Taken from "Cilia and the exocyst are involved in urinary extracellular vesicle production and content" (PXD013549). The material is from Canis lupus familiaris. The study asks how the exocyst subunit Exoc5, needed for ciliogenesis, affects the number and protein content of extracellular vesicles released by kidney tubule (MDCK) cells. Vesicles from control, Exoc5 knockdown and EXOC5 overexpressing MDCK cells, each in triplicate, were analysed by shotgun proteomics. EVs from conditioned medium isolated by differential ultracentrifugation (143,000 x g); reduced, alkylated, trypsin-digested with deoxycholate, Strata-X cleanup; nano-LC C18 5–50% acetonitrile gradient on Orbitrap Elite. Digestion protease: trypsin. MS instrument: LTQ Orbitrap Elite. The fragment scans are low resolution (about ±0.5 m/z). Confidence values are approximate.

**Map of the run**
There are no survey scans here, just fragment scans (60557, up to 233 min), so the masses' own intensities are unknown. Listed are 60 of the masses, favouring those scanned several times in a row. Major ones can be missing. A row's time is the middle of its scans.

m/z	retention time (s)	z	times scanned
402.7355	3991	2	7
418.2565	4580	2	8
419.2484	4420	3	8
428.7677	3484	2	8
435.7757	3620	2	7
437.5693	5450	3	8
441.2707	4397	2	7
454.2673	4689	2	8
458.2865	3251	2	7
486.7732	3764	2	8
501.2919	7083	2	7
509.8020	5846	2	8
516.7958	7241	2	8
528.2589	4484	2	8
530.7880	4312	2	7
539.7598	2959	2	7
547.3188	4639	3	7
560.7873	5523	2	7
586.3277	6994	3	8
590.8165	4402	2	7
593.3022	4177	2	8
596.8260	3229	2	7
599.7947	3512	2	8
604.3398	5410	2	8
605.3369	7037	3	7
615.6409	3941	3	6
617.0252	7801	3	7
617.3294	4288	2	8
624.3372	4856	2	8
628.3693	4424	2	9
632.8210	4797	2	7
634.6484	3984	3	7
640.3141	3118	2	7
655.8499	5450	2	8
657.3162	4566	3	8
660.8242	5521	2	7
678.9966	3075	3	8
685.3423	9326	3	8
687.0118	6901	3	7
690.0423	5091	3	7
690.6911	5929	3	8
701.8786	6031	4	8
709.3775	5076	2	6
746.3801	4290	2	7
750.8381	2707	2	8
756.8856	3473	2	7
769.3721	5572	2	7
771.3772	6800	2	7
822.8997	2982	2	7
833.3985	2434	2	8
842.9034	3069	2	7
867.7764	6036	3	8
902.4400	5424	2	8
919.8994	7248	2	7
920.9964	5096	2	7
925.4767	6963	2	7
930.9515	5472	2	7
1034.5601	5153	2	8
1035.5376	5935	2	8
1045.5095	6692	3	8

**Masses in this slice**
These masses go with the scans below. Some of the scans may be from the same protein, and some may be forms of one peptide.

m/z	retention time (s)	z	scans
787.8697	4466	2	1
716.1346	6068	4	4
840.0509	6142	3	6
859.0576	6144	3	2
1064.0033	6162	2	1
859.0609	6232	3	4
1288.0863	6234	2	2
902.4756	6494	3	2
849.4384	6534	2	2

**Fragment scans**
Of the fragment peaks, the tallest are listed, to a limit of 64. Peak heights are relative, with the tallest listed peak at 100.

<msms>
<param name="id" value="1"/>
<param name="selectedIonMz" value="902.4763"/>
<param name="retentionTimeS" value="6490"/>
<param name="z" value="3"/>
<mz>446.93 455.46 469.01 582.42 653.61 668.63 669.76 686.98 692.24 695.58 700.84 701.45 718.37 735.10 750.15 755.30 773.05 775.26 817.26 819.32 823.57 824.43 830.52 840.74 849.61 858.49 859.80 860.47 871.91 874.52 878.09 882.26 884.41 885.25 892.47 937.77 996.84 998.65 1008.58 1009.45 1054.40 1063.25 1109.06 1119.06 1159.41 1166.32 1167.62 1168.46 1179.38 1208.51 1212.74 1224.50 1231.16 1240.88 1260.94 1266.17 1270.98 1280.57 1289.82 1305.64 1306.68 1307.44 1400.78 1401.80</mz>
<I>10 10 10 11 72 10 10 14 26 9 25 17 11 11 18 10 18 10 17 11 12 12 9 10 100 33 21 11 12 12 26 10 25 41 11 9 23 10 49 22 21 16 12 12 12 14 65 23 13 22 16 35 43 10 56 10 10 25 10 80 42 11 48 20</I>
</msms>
Peak identities: 1208.51 (y10) | 1305.64 (y11) | 653.61 (y11²⁺) | 849.61 (y15²⁺) | 885.25 (y16²⁺) | 998.65 (y18²⁺) | 1119.06 (y20²⁺) | 1260.94 (y23²⁺) | 582.42 (b5) | 824.43 (b7) | 1008.58 (b9) | 1400.78 (b13) | 700.84 (b13²⁺) | 871.91 (b16²⁺) | 1109.06 (b20²⁺) | 1166.32 (b21²⁺) | 1280.57 (b23²⁺) | 1009.45 (b9 M+1) | 1306.68 (y11 M+1) | 1401.80 (b13 M+1)
Sequence: [Carbamidomethyl]-KPADLQNLAPGTHPPFITFNNEVK (0.50); alternatively K[Carbamidomethyl]PADLQNLAPGTHPPFITFNNEVK (0.20)
From: Chloride intracellular channel protein (A0A8C0PSU8), if the peptide is right

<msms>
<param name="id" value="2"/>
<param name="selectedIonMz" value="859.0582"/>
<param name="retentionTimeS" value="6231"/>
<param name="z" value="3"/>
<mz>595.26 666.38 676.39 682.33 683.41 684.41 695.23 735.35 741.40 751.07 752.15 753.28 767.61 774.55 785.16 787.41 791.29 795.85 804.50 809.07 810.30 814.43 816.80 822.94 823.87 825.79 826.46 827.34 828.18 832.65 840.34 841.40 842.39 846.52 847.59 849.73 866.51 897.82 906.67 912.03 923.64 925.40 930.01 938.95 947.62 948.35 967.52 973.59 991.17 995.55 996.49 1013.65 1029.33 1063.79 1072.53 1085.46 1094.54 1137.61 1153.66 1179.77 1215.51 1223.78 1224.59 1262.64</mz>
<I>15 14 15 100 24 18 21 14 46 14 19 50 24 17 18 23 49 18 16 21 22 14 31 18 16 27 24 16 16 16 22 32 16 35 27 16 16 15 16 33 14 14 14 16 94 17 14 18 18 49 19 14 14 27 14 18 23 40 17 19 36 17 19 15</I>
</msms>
Peak identities: 682.33 (y6) | 753.28 (y7) | 866.51 (y8) | 995.55 (y9) | 1094.54 (y10) | 1013.65 (y18²⁺) | 1137.61 (y20²⁺) | 925.40 (b7) | 741.40 (b12²⁺) | 791.29 (b13²⁺) | 912.03 (b15²⁺) | 947.62 (b16²⁺) | 1072.53 (b18²⁺) | 1179.77 (b20²⁺) | 1215.51 (b21²⁺) | 735.35 (y7-H2O) | 846.52 (b14-H2O²⁺) | 683.41 (y6 M+1) | 996.49 (y9 M+1)
Sequence: [Carbamidomethyl]-DEFTNTC[Carbamidomethyl]PSDKEVEIAYSDVAK (0.30); alternatively D[Carbamidomethyl]EFTNTC[Carbamidomethyl]PSDKEVEIAYSDVAK (0.20); alternatively DE[Carbamidomethyl]FTNTC[Carbamidomethyl]PSDKEVEIAYSDVAK (0.20)
From: Chloride intracellular channel protein (A0A8C0PSU8), if the peptide is right

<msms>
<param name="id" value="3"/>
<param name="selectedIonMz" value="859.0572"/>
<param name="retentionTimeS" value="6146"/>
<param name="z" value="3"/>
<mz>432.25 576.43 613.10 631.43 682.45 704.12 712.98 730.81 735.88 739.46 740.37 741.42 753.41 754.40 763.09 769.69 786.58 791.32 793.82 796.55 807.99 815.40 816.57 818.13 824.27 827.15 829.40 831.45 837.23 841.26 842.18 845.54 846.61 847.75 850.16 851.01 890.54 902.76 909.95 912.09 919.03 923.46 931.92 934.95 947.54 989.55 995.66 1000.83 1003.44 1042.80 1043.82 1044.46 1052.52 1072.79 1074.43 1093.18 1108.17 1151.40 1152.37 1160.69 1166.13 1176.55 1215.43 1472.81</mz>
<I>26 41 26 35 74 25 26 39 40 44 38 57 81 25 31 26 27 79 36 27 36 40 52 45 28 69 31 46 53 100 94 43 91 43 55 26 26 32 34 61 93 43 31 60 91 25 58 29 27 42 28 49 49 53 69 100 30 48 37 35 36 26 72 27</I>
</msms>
Peak identities: no assignments
Sequence: none found

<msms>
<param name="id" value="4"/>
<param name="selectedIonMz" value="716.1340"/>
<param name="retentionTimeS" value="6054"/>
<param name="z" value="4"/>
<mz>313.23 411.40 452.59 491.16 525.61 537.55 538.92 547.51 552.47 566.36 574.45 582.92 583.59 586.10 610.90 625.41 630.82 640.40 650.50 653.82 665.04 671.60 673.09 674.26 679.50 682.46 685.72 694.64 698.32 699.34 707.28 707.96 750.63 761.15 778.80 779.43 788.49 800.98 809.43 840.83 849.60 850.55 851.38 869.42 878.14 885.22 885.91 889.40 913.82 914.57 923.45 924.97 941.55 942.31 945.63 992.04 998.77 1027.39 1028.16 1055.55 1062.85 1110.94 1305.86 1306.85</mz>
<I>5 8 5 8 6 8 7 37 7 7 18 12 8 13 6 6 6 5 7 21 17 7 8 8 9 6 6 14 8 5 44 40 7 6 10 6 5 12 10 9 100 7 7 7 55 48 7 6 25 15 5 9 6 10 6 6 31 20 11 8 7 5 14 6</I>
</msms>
Peak identities: 851.38 (y7) | 1305.86 (y11) | 653.82 (y11²⁺) | 800.98 (y14²⁺) | 849.60 (y15²⁺) | 885.22 (y16²⁺) | 941.55 (y17²⁺) | 998.77 (y18²⁺) | 1062.85 (y19²⁺) | 625.41 (b5) | 313.23 (b5²⁺) | 491.16 (b8²⁺) | 547.51 (b9²⁺) | 582.92 (b10²⁺) | 411.40 (a3) | 778.80 (b14²⁺ or y21-H2O³⁺) | 1306.85 (y11 M+1)
Sequence: [Carbamidomethyl]-RKPADLQNLAPGTHPPFITFNNEVK (0.20); alternatively RK[Carbamidomethyl]PADLQNLAPGTHPPFITFNNEVK (0.15); alternatively RKPAD[Carbamidomethyl]LQNLAPGTHPPFITFNNEVK (0.05)
From: Chloride intracellular channel protein (A0A8C0PSU8), if the peptide is right

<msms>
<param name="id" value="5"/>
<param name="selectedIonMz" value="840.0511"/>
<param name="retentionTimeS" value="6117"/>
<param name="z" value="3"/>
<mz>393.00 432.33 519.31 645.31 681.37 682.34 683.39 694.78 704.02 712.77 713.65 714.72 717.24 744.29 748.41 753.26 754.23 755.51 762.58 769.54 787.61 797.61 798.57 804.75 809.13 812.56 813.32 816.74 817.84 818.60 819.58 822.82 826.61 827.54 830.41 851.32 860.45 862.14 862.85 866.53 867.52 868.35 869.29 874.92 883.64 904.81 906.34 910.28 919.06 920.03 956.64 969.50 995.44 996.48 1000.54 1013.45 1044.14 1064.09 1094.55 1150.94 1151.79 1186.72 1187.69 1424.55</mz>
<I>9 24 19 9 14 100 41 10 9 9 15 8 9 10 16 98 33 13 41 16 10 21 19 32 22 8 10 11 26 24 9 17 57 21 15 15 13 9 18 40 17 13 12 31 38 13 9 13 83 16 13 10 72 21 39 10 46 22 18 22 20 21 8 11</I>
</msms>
Peak identities: 432.33 (y4) | 519.31 (y5) | 682.34 (y6) | 753.26 (y7) | 866.53 (y8) | 995.44 (y9) | 1094.55 (y10) | 906.34 (y16²⁺) | 956.64 (y17²⁺) | 1013.45 (y18²⁺) | 1064.09 (y19²⁺) | 1424.55 (b12) | 712.77 (b12²⁺) | 762.58 (b13²⁺) | 883.64 (b15²⁺) | 919.06 (b16²⁺) | 1000.54 (b17²⁺) | 1044.14 (b18²⁺) | 1150.94 (b20²⁺) | 1186.72 (b21²⁺) | 851.32 (b7-NH3) | 683.39 (y6 M+1) | 754.23 (y7 M+1) | 867.52 (y8 M+1) | 996.48 (y9 M+1)
Sequence: DEFTNTC[Carbamidomethyl]PSDKEVEIAYSDVAK (0.99)
From: Chloride intracellular channel protein (A0A8C0PSU8)

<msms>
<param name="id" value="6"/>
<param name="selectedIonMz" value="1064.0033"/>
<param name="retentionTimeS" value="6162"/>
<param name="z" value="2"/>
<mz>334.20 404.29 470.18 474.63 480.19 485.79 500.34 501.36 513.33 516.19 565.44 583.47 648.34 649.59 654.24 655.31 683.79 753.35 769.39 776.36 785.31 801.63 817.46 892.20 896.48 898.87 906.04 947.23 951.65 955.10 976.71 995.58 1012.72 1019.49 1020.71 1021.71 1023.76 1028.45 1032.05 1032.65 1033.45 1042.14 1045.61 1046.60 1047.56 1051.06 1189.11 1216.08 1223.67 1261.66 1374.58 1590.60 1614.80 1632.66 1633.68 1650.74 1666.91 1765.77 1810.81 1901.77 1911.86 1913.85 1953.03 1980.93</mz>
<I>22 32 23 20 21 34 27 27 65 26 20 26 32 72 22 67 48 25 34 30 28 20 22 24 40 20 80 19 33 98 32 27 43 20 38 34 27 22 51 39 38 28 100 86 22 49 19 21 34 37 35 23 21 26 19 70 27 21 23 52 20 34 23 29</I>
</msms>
Peak identities: 753.35 (y7) | 995.58 (y9) | 1223.67 (y11) | 1650.74 (y15) | 1911.86 (y17) | 776.36 (b7) | 1261.66 (b11) | 1374.58 (b12) | 1980.93 (b18) | 1590.60 (b14-H2O) | 906.04 (y16²⁺ or b16²⁺) | 1810.81 (b16 or y16)
Sequence: TNTC[Carbamidomethyl]PSDKEVEIAYSDVAK (0.99)
From: Chloride intracellular channel protein (A0A8C0PSU8)

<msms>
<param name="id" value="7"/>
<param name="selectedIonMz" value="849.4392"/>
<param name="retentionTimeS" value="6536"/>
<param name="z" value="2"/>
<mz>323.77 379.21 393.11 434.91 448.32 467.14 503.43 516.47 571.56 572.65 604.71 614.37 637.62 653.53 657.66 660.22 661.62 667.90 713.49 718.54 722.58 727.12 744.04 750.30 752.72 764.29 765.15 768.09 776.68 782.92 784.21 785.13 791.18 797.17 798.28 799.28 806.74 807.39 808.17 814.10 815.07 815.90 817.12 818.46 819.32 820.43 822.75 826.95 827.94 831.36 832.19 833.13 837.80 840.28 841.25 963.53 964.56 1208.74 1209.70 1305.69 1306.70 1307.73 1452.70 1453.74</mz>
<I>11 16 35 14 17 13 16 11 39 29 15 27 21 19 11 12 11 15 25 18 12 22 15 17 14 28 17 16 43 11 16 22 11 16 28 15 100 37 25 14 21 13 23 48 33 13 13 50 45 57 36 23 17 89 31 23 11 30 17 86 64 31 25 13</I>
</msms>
Peak identities: 750.30 (y6) | 1208.74 (y10) | 1305.69 (y11) | 393.11 (b4) | 1452.70 (b13) | 776.68 (b14²⁺) | 840.28 (precursor-H2O²⁺) | 1306.70 (y11 M+1) | 1453.74 (b13 M+1)
Sequence: PGTHPPFITFNNEVK (0.99)
From: Chloride intracellular channel protein (A0A8C0PSU8)

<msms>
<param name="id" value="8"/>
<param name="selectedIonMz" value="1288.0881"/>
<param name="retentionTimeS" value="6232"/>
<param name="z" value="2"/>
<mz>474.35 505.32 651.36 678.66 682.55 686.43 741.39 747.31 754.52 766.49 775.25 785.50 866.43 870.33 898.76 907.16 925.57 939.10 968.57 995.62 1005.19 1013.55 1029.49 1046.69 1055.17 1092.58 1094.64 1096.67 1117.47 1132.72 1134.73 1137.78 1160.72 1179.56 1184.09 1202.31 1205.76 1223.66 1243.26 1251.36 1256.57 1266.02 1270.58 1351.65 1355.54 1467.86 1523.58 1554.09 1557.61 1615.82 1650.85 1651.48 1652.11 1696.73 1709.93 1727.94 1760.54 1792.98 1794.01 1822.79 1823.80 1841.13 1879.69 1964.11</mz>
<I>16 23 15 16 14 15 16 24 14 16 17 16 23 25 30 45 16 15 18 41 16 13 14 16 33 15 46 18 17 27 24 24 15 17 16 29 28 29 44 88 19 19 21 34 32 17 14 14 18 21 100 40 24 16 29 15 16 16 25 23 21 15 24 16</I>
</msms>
Compared with scan 5, the neutral mass is about 57.03 Da heavier. Shared peaks include that scan's y6, y8, y9, y10 and y18²⁺. Moved by the same mass, divided by the ion's charge: scan 5's b12²⁺ to 741.39, b20²⁺ to 1179.56.
Peak identities: 682.55 (y6) | 866.43 (y8) | 995.62 (y9) | 1094.64 (y10) | 1223.66 (y11) | 1351.65 (y12) | 1650.85 (y15) | 1013.55 (y18²⁺) | 1137.78 (y20²⁺) | 1202.31 (y21²⁺) | 925.57 (b7) | 741.39 (b12²⁺) | 1709.93 (b14) | 1822.79 (b15) | 1179.56 (b20²⁺) | 1055.17 (y19-H2O²⁺) | 747.31 (b6-H2O) | 1092.58 (b9-NH3) | 1823.80 (b15 M+1)
Sequence: [Carbamidomethyl]-DEFTNTC[Carbamidomethyl]PSDKEVEIAYSDVAK (0.70); alternatively D[Carbamidomethyl]EFTNTC[Carbamidomethyl]PSDKEVEIAYSDVAK (0.10)
From: Chloride intracellular channel protein (A0A8C0PSU8), if the peptide is right

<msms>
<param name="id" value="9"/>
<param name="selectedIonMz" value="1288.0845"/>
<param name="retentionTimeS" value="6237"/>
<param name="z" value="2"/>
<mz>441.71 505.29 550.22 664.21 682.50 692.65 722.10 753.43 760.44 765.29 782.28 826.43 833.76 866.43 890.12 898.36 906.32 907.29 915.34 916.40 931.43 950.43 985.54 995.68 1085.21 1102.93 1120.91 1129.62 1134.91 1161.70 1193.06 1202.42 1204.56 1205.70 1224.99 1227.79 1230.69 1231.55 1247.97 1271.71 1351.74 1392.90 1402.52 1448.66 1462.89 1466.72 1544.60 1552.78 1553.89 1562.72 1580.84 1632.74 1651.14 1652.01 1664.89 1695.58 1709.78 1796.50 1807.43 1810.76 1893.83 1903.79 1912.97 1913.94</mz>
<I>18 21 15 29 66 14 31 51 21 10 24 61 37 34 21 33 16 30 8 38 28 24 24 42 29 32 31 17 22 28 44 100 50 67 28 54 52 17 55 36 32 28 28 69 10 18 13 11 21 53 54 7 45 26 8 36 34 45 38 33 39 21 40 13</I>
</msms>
Against scan 5, the neutral mass is about 57.02 Da heavier. The peaks in common include that scan's y6, y7, y8, y9 and y16²⁺.
Peak identities: 682.50 (y6) | 753.43 (y7) | 866.43 (y8) | 995.68 (y9) | 1351.74 (y12) | 1466.72 (y13) | 1553.89 (y14) | 1651.14 (y15) | 1810.76 (y16) | 906.32 (y16²⁺) | 1202.42 (y21²⁺) | 550.22 (b4) | 664.21 (b5) | 765.29 (b6) | 1580.84 (b13) | 1709.78 (b14) | 1893.83 (b16) | 1632.74 (y15-H2O) | 907.29 (b7-H2O) | 1562.72 (b13-H2O) | 1552.78 (a13) | 1652.01 (y15 M+1)
Sequence: [Carbamidomethyl]-DEFTNTC[Carbamidomethyl]PSDKEVEIAYSDVAK (0.55); alternatively DE[Carbamidomethyl]FTNTC[Carbamidomethyl]PSDKEVEIAYSDVAK (0.10); alternatively D[Carbamidomethyl]EFTNTC[Carbamidomethyl]PSDKEVEIAYSDVAK (0.05)
From: Chloride intracellular channel protein (A0A8C0PSU8), if the peptide is right

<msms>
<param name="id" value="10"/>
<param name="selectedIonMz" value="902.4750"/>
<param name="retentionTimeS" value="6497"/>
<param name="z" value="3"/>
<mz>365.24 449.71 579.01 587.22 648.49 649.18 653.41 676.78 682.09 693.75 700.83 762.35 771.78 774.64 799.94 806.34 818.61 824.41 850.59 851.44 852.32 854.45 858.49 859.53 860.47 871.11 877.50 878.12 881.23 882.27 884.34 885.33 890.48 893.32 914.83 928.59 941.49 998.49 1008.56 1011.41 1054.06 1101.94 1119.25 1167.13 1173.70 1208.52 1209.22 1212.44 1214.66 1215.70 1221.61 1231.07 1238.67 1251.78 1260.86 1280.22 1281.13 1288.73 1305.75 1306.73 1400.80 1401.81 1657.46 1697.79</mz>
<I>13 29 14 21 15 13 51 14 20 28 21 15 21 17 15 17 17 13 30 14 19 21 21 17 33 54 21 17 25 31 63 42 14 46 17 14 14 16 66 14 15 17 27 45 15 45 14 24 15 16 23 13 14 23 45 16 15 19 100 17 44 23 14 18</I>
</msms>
Compared with scan 7, this peptide measures about 1007.54 Da heavier. The peaks in common include scan 7's y10 and y11. Shifted by that mass, divided by the ion's charge: that scan's b4 to 1400.80 (b13 here), b14²⁺ to 1280.22 (b23²⁺ here).
Peak identities: 1208.52 (y10) | 1305.75 (y11) | 1697.79 (y15) | 941.49 (y17²⁺) | 998.49 (y18²⁺) | 1119.25 (y20²⁺) | 1212.44 (y22²⁺) | 1260.86 (y23²⁺) | 824.41 (b7) | 1008.56 (b9) | 1400.80 (b13) | 700.83 (b13²⁺) | 1231.07 (b22²⁺) | 1280.22 (b23²⁺) | 1288.73 (y11-NH3) | 1251.78 (y23-H2O²⁺) | 1221.61 (b22-H2O²⁺) | 1306.73 (y11 M+1) | 1401.81 (b13 M+1)
Sequence: [Carbamidomethyl]-KPADLQNLAPGTHPPFITFNNEVK (0.60); alternatively K[Carbamidomethyl]PADLQNLAPGTHPPFITFNNEVK (0.30)
From: Chloride intracellular channel protein (A0A8C0PSU8)

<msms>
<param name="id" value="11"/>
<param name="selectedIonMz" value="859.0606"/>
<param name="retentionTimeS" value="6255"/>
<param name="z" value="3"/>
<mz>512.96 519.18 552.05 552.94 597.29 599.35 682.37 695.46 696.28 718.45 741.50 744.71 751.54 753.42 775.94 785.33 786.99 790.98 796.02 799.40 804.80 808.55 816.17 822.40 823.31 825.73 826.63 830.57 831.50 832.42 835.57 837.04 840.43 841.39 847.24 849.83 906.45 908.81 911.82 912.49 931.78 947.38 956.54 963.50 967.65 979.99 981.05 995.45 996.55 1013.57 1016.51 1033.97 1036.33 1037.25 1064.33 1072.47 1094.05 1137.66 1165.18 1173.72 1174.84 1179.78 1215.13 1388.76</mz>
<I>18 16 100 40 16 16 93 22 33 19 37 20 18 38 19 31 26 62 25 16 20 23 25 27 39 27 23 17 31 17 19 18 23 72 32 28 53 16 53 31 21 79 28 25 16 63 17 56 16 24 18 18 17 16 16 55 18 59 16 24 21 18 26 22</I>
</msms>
Peak identities: 519.18 (y5) | 682.37 (y6) | 753.42 (y7) | 995.45 (y9) | 956.54 (y17²⁺) | 1013.57 (y18²⁺) | 1064.33 (y19²⁺) | 1137.66 (y20²⁺) | 741.50 (b12²⁺) | 790.98 (b13²⁺) | 911.82 (b15²⁺) | 947.38 (b16²⁺) | 1072.47 (b18²⁺) | 1179.78 (b20²⁺) | 1215.13 (b21²⁺) | 996.55 (y9 M+1)
Sequence: [Carbamidomethyl]-DEFTNTC[Carbamidomethyl]PSDKEVEIAYSDVAK (0.35); alternatively D[Carbamidomethyl]EFTNTC[Carbamidomethyl]PSDKEVEIAYSDVAK (0.20); alternatively DE[Carbamidomethyl]FTNTC[Carbamidomethyl]PSDKEVEIAYSDVAK (0.15)
From: Chloride intracellular channel protein (A0A8C0PSU8), if the peptide is right

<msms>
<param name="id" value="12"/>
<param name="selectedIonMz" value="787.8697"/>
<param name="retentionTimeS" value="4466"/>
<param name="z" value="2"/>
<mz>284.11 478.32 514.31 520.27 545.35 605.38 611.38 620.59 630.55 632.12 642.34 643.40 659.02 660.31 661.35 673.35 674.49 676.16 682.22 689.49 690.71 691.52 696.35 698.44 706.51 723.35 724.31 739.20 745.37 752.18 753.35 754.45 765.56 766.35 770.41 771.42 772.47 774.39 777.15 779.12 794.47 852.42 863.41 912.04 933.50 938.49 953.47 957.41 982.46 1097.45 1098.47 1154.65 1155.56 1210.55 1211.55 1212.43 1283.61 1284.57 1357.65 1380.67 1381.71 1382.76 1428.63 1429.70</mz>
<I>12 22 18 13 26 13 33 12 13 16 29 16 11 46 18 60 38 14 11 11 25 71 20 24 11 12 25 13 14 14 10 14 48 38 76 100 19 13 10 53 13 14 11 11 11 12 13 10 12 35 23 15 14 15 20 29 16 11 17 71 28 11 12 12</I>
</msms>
Peak identities: 478.32 (y4) | 724.31 (y6) | 852.42 (y8) | 953.47 (y9) | 1154.65 (y11) | 1283.61 (y12) | 642.34 (y12²⁺) | 1380.67 (y13) | 723.35 (b6) | 794.47 (b7) | 982.46 (b9) | 1097.45 (b10) | 1210.55 (b11) | 1357.65 (b12) | 1428.63 (b13) | 605.38 (b5-NH3) | 779.12 (precursor-H2O²⁺) | 1098.47 (b10 M+1) | 1284.57 (y12 M+1) | 1381.71 (y13 M+1) | 1429.70 (b13 M+1)
Sequence: [Carbamidomethyl]-HPESNTAGMDIFAK (0.70); alternatively H[Carbamidomethyl]PESNTAGMDIFAK (0.20)
From: Chloride intracellular channel protein (A0A8C0PSU8)

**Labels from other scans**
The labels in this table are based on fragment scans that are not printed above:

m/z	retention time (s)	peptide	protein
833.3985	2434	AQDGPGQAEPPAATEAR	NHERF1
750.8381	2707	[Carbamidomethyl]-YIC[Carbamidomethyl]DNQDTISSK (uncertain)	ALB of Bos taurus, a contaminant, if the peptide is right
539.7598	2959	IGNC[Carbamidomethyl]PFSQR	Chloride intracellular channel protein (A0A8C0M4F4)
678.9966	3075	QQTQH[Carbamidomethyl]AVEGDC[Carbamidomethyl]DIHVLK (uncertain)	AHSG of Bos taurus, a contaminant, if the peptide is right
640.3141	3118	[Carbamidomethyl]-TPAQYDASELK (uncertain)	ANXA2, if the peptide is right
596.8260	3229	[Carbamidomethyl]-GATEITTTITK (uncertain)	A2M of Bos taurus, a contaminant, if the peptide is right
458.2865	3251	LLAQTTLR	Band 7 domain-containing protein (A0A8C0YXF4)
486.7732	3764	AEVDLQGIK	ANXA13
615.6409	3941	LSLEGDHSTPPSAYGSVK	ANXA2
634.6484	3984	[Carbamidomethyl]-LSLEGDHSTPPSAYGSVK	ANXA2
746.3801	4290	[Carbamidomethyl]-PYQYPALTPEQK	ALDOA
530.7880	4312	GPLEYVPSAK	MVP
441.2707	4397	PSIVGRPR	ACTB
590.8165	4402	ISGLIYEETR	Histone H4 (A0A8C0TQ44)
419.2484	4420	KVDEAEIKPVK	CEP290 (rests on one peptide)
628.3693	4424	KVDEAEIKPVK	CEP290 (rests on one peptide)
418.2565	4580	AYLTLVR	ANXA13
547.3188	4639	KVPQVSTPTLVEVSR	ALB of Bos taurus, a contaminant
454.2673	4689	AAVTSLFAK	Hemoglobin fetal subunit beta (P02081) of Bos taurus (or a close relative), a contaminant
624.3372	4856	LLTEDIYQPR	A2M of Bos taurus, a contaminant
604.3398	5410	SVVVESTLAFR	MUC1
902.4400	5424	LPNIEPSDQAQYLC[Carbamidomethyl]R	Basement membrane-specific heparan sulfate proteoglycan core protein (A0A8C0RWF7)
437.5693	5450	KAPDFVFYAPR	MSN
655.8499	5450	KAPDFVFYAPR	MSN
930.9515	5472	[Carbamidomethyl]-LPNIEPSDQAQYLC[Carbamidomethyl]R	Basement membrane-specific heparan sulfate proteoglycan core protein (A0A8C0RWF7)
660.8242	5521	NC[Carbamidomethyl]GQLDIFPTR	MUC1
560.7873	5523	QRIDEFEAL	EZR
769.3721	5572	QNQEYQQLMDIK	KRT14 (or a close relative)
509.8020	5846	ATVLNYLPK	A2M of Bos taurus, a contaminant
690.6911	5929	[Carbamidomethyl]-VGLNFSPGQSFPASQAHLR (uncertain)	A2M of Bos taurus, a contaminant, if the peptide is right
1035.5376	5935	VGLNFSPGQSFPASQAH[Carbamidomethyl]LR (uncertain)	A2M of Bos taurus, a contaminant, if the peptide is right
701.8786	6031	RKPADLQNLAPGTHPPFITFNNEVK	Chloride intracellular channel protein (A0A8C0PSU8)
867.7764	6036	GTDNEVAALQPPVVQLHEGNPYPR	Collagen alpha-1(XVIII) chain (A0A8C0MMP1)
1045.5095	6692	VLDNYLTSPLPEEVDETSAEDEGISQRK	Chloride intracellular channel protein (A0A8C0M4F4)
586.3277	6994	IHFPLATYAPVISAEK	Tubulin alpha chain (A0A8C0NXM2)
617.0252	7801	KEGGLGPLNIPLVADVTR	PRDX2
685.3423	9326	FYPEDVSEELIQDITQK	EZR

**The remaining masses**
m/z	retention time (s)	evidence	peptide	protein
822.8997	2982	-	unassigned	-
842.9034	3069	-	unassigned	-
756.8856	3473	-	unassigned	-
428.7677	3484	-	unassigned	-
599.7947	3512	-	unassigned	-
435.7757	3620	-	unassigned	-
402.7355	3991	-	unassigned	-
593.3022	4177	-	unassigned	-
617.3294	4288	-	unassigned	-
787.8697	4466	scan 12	[Carbamidomethyl]-HPESNTAGMDIFAK (site uncertain)	Chloride intracellular channel protein (A0A8C0PSU8)
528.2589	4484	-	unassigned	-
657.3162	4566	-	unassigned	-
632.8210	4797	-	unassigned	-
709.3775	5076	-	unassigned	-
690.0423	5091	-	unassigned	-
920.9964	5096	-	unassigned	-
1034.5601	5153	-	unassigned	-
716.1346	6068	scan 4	[Carbamidomethyl]-RKPADLQNLAPGTHPPFITFNNEVK (only a guess)	Chloride intracellular channel protein (A0A8C0PSU8), if the peptide is right
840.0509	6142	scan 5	DEFTNTC[Carbamidomethyl]PSDKEVEIAYSDVAK	Chloride intracellular channel protein (A0A8C0PSU8)
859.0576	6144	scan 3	unassigned	-
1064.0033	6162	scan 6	TNTC[Carbamidomethyl]PSDKEVEIAYSDVAK	Chloride intracellular channel protein (A0A8C0PSU8)
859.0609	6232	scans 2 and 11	[Carbamidomethyl]-DEFTNTC[Carbamidomethyl]PSDKEVEIAYSDVAK (only a guess)	Chloride intracellular channel protein (A0A8C0PSU8), if the peptide is right
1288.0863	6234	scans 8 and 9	[Carbamidomethyl]-DEFTNTC[Carbamidomethyl]PSDKEVEIAYSDVAK (uncertain)	Chloride intracellular channel protein (A0A8C0PSU8), if the peptide is right
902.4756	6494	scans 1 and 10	[Carbamidomethyl]-KPADLQNLAPGTHPPFITFNNEVK (site uncertain)	Chloride intracellular channel protein (A0A8C0PSU8)
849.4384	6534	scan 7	PGTHPPFITFNNEVK	Chloride intracellular channel protein (A0A8C0PSU8)
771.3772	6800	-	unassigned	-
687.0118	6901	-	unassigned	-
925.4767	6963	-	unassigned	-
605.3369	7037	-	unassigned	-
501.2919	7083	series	likely a PEG-type polymer or detergent, one of a series with steps of C2H4O	-
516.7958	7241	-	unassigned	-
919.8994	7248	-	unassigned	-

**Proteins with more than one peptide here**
- Scans 5, 6, 7, 10 and 12: 5 peptides of Chloride intracellular channel protein (A0A8C0PSU8). These scans cover residues 187-210, 236-249 and 353-374 of its 378 residues. Scans 1, 2, 4, 8, 9 and 11 may belong here too.